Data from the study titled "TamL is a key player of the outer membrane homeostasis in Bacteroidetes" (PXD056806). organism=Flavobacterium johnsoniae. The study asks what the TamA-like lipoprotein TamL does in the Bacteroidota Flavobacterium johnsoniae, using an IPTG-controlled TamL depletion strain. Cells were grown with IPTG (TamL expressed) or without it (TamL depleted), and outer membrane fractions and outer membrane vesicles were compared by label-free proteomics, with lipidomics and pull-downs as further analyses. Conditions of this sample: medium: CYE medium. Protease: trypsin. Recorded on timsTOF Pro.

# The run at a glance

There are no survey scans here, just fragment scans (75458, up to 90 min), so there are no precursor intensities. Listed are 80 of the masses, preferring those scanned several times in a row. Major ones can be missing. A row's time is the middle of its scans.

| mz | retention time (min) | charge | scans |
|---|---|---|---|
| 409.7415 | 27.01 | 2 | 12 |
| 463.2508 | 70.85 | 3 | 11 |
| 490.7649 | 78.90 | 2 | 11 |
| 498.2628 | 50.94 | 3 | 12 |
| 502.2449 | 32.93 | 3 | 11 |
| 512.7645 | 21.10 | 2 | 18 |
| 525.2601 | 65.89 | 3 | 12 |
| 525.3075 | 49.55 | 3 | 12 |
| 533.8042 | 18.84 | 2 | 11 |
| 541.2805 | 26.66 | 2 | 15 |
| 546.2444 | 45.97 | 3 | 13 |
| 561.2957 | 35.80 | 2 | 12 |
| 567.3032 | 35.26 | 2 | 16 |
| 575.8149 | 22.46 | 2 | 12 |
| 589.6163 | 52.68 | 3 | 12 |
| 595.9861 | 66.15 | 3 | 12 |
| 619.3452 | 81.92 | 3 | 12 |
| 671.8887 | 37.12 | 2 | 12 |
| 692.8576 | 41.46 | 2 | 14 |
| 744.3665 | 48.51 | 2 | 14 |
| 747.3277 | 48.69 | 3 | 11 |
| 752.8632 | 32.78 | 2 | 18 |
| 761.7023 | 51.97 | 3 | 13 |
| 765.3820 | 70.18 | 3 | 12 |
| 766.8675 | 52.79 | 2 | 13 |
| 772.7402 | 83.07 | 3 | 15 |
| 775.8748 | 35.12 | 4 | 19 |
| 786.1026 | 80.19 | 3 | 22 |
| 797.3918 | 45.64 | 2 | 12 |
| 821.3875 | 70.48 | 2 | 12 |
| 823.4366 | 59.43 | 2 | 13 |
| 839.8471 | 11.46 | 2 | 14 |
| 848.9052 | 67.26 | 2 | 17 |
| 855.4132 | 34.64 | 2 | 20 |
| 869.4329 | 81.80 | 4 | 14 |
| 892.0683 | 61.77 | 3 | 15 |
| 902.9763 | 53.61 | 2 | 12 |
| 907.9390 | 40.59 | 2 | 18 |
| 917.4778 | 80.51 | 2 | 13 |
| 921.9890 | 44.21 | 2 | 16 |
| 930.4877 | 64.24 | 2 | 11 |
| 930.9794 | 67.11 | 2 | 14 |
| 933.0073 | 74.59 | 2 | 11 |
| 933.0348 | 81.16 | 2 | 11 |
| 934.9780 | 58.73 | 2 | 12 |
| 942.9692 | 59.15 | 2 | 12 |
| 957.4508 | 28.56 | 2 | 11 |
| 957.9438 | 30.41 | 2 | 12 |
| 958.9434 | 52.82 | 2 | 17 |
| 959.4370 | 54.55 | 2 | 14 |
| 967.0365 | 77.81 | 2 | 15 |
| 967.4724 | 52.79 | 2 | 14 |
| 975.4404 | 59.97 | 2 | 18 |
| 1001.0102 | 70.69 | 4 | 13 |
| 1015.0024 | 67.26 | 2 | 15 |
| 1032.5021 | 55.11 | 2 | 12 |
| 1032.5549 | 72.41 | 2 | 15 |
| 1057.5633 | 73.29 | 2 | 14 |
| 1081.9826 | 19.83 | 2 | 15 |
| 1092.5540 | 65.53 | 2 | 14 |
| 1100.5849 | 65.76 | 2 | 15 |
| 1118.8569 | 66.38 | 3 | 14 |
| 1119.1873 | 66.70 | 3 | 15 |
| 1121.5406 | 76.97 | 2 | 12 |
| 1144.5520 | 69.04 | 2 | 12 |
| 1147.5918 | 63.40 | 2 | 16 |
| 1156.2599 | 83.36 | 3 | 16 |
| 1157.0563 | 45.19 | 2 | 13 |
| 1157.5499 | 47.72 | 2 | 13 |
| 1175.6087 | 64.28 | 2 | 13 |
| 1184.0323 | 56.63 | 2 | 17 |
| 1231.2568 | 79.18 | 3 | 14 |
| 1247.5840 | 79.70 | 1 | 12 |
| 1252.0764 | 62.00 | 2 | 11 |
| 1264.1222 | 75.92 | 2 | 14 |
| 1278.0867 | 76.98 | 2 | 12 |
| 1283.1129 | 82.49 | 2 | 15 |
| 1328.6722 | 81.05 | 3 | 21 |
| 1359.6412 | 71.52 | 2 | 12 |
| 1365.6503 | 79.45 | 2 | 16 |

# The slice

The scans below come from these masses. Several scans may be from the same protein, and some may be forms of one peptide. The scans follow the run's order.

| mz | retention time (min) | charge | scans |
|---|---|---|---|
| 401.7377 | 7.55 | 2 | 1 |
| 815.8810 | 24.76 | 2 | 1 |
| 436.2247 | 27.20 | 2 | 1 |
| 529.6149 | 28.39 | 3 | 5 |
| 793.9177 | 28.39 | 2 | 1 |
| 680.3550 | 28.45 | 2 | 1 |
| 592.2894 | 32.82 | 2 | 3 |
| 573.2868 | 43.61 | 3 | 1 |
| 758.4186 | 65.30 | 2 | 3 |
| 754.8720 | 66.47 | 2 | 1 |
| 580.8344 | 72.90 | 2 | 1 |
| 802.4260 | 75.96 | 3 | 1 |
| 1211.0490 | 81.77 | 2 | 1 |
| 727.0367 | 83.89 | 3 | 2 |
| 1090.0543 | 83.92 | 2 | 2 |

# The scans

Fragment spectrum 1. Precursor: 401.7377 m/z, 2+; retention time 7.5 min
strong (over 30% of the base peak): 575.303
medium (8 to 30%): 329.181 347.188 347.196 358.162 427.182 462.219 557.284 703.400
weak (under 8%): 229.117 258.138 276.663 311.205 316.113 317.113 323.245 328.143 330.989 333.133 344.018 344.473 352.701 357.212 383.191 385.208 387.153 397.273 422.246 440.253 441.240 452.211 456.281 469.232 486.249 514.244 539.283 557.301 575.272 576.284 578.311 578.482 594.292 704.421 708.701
Leading candidate: VKLDEAK - 95%
Protein: RagB/SusD domain protein (Fjoh_0184, A5FNK0)
Identified fragments: y3 at 347.196 | y4 at 462.219 | y5 at 575.303 | y6 at 703.400 | b4 at 456.281 | y3-18 at 329.181 | b3-18 at 323.245 | int. LD at 229.117 | int. DEA at 316.113 | int. KLD at 357.212 | int. LDE at 358.162

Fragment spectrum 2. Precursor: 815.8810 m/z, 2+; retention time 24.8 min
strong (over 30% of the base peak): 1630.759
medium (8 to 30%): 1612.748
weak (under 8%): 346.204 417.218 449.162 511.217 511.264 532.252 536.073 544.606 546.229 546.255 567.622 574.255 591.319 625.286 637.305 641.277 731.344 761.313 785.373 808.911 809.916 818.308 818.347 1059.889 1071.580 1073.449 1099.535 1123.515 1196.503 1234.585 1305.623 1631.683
Leading candidate: HTSAIDQFQAN[Deamidated]GANR - 85%
Protein: RagB/SusD domain protein (Fjoh_0184, A5FNK0)
Identified fragments: y4 at 417.218 | y5 at 532.252 | y7 at 731.344 | y11 at 1234.585 | y12 at 1305.623 | b6 at 625.286 | b10 at 1099.535 | p at 1630.759

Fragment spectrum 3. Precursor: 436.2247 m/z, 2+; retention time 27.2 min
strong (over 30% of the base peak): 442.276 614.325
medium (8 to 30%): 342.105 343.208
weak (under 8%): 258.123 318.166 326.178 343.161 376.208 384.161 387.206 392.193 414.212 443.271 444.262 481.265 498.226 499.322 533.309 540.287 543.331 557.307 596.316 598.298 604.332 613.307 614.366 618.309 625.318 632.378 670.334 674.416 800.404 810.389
Leading candidate: AWGDVPAR - 99%
Protein: RagB/SusD domain protein (Fjoh_0184, A5FNK0)
Identified fragments: y3 at 343.208 | y4 at 442.276 | y5 at 557.307 | y6 at 614.325 | y7 at 800.404 | b2 at 258.123 | y3-17 at 326.178 | y6-18 at 596.316 | y7-17^2 at 392.193

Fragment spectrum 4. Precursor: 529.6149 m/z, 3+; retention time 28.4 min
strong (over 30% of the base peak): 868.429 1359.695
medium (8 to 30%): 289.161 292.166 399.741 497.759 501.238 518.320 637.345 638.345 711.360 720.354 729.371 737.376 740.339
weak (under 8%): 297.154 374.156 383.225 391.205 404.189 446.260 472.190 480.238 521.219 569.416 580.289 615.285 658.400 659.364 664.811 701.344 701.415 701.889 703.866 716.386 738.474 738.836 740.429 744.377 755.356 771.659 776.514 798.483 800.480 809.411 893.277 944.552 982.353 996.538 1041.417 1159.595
Leading candidate: INSLYKPGVNPDNR - 99%
Protein: RagB/SusD domain protein (Fjoh_0184, A5FNK0)
Identified fragments: y2 at 289.161 | y3 at 404.189 | y4 at 501.238 | y5 at 615.285 | y8 at 868.429 | y9 at 996.538 | y10 at 1159.595 | y10^2 at 580.289 | y12 at 1359.695 | y13^2 at 737.376 | b3-18 at 297.154 | int. YK at 292.166

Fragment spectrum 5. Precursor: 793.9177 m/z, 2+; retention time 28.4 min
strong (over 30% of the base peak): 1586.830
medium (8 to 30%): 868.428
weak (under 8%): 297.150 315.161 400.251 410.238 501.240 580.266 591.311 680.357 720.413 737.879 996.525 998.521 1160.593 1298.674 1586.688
The same neutral mass as scan 4, in a different charge state and at about the same time. The peaks in common include that scan's y4, y8 and y9.
Leading candidate: INSLYKPGVNPDNR - 90%
Protein: RagB/SusD domain protein (Fjoh_0184, A5FNK0)
Identified fragments: y4 at 501.240 | y8 at 868.428 | y9 at 996.525 | y12^2 at 680.357 | b3 at 315.161 | b5 at 591.311 | b12 at 1298.674 | b3-18 at 297.150 | b4-18 at 410.238 | p at 1586.830

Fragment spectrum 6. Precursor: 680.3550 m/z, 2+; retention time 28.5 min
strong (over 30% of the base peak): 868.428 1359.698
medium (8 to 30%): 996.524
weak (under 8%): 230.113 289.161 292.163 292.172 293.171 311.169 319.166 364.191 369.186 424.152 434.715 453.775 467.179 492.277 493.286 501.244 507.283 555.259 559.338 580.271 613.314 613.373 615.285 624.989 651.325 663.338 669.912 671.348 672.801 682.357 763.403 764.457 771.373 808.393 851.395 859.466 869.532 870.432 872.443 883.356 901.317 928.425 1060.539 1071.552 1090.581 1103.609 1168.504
Against scan 5, this peptide measures about 227.13 Da lighter. The peaks in common include scan 5's y4, y8 and y9. Shifted by that mass: scan 5's b5 to 364.191 (b3 here), b12 to 1071.552 (b10 here).
Leading candidate: SLYKPGVNPDNR - 99%
Protein: RagB/SusD domain protein (Fjoh_0184, A5FNK0)
Identified fragments: y2 at 289.161 | y4 at 501.244 | y5 at 615.285 | y7 at 771.373 | y8 at 868.428 | y8^2 at 434.715 | y9 at 996.524 | b3 at 364.191 | b4 at 492.277 | b8 at 859.466 | b10 at 1071.552 | y8-17 at 851.395 | p-18^2 at 671.348 | p at 1359.698 | int. VNP at 311.169 | int. PGVNPD at 580.271

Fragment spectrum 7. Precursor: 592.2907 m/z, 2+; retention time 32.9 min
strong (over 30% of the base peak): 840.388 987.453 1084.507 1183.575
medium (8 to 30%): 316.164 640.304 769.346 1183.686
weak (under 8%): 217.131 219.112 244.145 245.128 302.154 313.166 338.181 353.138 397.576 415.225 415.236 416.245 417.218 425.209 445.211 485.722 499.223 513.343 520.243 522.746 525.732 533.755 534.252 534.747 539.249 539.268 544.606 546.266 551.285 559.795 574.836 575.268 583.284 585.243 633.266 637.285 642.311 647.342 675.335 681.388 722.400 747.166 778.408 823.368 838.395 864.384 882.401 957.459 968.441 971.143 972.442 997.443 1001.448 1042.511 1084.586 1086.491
Leading candidate: VPFAETNSYR - 99%
Protein: RagB/SusD domain protein (Fjoh_0184, A5FNK0)
Identified fragments: y2 at 338.181 | y3 at 425.209 | y4 at 539.249 | y5 at 640.304 | y6 at 769.346 | y7 at 840.388 | y8 at 987.453 | y9 at 1084.507 | b4 at 415.236 | y7-17 at 823.368 | y8-17^2 at 485.722 | y9-18^2 at 533.755 | y9-17^2 at 534.252 | p-18^2 at 583.284 | p at 1183.575 | int. PF-28 at 217.131 | int. FA at 219.112 | int. PF at 245.128 | int. PFA at 316.164

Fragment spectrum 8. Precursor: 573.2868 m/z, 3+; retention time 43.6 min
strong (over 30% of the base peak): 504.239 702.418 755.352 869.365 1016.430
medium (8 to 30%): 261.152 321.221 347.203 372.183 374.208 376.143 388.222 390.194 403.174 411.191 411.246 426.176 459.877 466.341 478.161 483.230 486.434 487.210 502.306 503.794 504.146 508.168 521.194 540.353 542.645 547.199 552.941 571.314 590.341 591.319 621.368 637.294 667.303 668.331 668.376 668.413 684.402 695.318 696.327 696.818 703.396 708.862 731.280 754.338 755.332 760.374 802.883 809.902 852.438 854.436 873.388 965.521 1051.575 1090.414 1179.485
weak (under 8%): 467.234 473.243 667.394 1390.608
Leading candidate: LSKPLYFDSYNENK - 99%
Protein: sulfate adenylyltransferase (BKM63_08505, A0A1J7BW58)
Identified fragments: y2 at 261.152 | y3 at 390.194 | y4 at 504.239 | y5 at 667.303 | y6 at 754.338 | y7 at 869.365 | y8 at 1016.430 | y9 at 1179.485 | y11^2 at 695.318 | y13^2 at 802.883 | b6 at 702.418 | y3-18 at 372.183 | y4-17 at 487.210 | y7-18^2 at 426.176 | b6-18 at 684.402 | int. PLY at 374.208 | int. YNEN at 521.194

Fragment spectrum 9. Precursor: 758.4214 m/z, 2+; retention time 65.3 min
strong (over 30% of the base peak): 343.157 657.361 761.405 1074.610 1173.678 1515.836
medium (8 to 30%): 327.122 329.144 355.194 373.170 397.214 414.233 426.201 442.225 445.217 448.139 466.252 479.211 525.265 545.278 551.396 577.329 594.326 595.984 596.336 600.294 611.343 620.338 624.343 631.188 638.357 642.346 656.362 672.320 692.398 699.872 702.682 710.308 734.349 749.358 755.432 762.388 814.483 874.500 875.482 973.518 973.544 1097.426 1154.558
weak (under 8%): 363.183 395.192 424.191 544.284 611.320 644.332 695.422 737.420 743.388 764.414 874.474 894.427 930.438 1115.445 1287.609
Leading candidate: VGDAVTVLPSLTESK - 99%
Protein: sulfate adenylyltransferase (BKM63_08505, A0A1J7BW58)
Identified fragments: y3 at 363.183 | y5 at 577.329 | y7 at 761.405 | y8 at 874.500 | y9 at 973.544 | y10 at 1074.610 | y11 at 1173.678 | b4 at 343.157 | b5 at 442.225 | b7 at 642.346 | b8 at 755.432 | y7-18 at 743.388 | y14-18^2 at 699.872 | b6-18 at 525.265 | b7-18 at 624.343 | b8-18 at 737.420 | a5 at 414.233 | p at 1515.836

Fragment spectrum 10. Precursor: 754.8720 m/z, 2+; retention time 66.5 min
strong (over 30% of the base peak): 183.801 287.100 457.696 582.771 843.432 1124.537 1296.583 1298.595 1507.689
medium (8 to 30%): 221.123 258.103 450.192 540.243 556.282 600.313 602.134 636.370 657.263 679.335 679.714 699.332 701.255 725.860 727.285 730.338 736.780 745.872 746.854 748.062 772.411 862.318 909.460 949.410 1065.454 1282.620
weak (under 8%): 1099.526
Leading candidate: LVDGNTFSDNLWK - 90%
Protein: DUF6298 domain-containing protein (Fjoh_4090, A5FCG5)
Identified fragments: y7 at 909.460 | y9 at 1124.537 | y11 at 1296.583 | b9 at 949.410 | y10-17^2 at 582.771 | b7-17 at 730.338 | p-18^2 at 745.872 | int. DGN at 287.100

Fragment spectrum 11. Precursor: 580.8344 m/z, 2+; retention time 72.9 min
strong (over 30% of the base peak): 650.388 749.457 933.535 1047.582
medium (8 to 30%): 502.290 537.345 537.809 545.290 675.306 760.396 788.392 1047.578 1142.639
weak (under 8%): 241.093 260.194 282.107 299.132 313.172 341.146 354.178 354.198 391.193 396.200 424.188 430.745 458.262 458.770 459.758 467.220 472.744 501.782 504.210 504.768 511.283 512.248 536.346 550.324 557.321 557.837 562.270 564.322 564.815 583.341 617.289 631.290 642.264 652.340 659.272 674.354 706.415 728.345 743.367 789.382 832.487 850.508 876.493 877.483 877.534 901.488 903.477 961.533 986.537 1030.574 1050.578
Leading candidate: not identified

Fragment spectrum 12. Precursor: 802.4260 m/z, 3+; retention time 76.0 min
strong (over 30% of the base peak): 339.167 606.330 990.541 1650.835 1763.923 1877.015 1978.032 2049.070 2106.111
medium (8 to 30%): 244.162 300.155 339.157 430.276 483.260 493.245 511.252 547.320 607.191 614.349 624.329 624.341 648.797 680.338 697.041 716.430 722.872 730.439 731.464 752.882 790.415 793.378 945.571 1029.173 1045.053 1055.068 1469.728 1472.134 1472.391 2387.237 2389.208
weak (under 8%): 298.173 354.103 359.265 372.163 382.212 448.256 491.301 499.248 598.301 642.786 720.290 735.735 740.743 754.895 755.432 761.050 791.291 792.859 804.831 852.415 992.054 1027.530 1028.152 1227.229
Leading candidate: EGLGATLINDDFDVSKPYLLPK - 90%
Protein: Beta-lactamase-related domain-containing protein (SAMN05444388_101763, A0A1M5H9N9)
Identified fragments: y2 at 244.162 | y6 at 730.439 | y8 at 945.571 | y14 at 1650.835 | y15 at 1763.923 | y16 at 1877.015 | y17 at 1978.032 | y18 at 2049.070 | y19 at 2106.111 | b3 at 300.155 | b8 at 755.432 | y19-17^2 at 1045.053 | b4-18 at 339.167 | b6-18 at 511.252 | b7-18 at 624.341

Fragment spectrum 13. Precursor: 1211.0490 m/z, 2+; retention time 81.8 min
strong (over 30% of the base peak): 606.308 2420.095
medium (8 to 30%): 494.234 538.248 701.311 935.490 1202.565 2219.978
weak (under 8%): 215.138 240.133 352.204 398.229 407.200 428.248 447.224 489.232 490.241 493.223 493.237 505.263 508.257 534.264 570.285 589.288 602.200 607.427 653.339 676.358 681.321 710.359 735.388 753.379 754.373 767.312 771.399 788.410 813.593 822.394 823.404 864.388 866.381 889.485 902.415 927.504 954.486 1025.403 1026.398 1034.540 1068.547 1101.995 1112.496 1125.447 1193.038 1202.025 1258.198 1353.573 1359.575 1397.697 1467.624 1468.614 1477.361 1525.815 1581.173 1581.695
Leading candidate: no peptide assigned
Seems to contain ions of: TVYEIFSLNDLTC[Carbamidomethyl]YYDFEK (2+, m/z 1210.56): y4 at 538.248 | y5 at 701.311 | b6 at 753.379 | y10 at 1353.573 | y17 at 2219.978

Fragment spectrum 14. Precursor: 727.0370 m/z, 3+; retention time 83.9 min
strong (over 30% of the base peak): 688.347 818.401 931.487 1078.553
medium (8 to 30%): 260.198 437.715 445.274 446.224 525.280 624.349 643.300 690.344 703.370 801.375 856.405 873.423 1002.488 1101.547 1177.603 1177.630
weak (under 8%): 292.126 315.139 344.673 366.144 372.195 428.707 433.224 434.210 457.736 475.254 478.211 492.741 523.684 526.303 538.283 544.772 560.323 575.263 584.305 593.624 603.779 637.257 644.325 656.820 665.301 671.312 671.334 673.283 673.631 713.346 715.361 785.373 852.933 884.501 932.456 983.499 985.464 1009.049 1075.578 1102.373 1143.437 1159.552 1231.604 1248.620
Leading candidate: QYWPIWQVFIDGSNGQLK - 99%
Protein: RagB/SusD domain protein (Fjoh_0184, A5FNK0)
Identified fragments: y2 at 260.198 | y4 at 445.274 | y7 at 703.370 | y8 at 818.401 | y9 at 931.487 | y10 at 1078.553 | y11 at 1177.630 | b2 at 292.126 | b3 at 478.211 | b4 at 575.263 | b5 at 688.347 | b7 at 1002.488 | b8 at 1101.547 | b9 at 1248.620 | y8-17 at 801.375 | y9-17^2 at 457.736 | b5-17 at 671.312 | b6-18 at 856.405 | b7-17 at 985.464 | b9-17 at 1231.604 | int. VFID at 475.254 | int. PIWQ at 525.280 | int. PIWQV at 624.349

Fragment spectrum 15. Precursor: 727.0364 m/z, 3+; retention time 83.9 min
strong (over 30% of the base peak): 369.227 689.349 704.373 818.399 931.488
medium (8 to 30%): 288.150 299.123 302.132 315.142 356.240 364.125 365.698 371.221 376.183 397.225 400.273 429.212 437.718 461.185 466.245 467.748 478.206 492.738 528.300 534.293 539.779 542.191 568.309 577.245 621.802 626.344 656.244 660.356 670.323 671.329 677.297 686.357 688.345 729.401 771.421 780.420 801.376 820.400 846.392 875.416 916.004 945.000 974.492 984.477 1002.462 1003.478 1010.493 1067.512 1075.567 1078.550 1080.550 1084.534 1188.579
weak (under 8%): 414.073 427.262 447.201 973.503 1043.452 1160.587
The same precursor as scan 14 and at about the same time. Shared peaks include scan 14's b3, b5, y8, y9 and y10.
Leading candidate: QYWPIWQVFIDGSNGQLK - 90%
Protein: RagB/SusD domain protein (Fjoh_0184, A5FNK0)
Identified fragments: y8 at 818.399 | y9 at 931.488 | y9^2 at 466.245 | y10 at 1078.550 | y10^2 at 539.779 | b3 at 478.206 | b5 at 688.345 | y4-18 at 427.262 | y8-17 at 801.376 | y11-17 at 1160.587 | b3-17 at 461.185 | b7-18 at 984.477 | b8-17 at 1084.534 | int. FID at 376.183 | int. WPI at 397.225 | int. YWP at 447.201 | int. PIWQVF at 771.421

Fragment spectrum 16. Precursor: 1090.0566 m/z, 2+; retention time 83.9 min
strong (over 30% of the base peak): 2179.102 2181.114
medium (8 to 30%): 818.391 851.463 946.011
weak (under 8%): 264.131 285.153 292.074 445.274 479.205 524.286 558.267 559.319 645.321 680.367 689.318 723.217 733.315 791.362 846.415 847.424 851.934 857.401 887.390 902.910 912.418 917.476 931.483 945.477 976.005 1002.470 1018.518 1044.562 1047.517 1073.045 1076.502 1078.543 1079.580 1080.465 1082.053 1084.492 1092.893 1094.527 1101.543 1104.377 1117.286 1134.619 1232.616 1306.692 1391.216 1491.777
Same neutral mass as scan 14, in a different charge state and at about the same time. The peaks in common include scan 14's b7, b8, y4, y8, y9 and y10.
Leading candidate: QYWPIWQVFIDGSNGQLK - 90%
Protein: RagB/SusD domain protein (Fjoh_0184, A5FNK0)
Identified fragments: y4 at 445.274 | y5 at 559.319 | y8 at 818.391 | y9 at 931.483 | y10 at 1078.543 | y13 at 1491.777 | y15^2 at 851.463 | b7 at 1002.470 | b8 at 1101.543 | b6-17 at 857.401 | a2 at 264.131

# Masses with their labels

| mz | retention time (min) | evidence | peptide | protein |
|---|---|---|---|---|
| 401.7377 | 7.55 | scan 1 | VKLDEAK | RagB/SusD domain protein (A5FNK0) |
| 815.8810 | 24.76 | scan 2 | HTSAIDQFQAN[Deamidated]GANR | RagB/SusD domain protein (A5FNK0) |
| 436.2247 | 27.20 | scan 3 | AWGDVPAR | RagB/SusD domain protein (A5FNK0) |
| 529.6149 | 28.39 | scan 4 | INSLYKPGVNPDNR | RagB/SusD domain protein (A5FNK0) |
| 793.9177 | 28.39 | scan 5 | INSLYKPGVNPDNR | RagB/SusD domain protein (A5FNK0) |
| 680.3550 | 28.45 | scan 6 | SLYKPGVNPDNR | RagB/SusD domain protein (A5FNK0) |
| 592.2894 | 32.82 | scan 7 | VPFAETNSYR | RagB/SusD domain protein (A5FNK0) |
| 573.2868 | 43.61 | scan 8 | LSKPLYFDSYNENK | sulfate adenylyltransferase (A0A1J7BW58) |
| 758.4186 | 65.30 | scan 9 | VGDAVTVLPSLTESK | sulfate adenylyltransferase (A0A1J7BW58) |
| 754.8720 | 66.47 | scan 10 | LVDGNTFSDNLWK | DUF6298 domain-containing protein (A5FCG5) |
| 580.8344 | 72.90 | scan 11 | unknown | - |
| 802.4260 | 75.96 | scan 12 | EGLGATLINDDFDVSKPYLLPK | Beta-lactamase-related domain-containing protein (A0A1M5H9N9) |
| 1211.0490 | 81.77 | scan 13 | unknown | - |
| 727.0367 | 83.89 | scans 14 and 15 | QYWPIWQVFIDGSNGQLK | RagB/SusD domain protein (A5FNK0) |
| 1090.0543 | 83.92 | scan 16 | QYWPIWQVFIDGSNGQLK | RagB/SusD domain protein (A5FNK0) |

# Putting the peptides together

- Scans 1, 2, 3, 4, 5, 6, 7, 14, 15 and 16: 7 peptides of RagB/SusD domain protein (Fjoh_0184, A5FNK0). These scans cover residues 56-65, 162-169, 319-333, 498-504 and 568-599 of its 604 residues.
- Scans 8 and 9: 2 peptides of sulfate adenylyltransferase (BKM63_08505, A0A1J7BW58). These scans cover residues 253-267 and 379-392 of its 414 residues.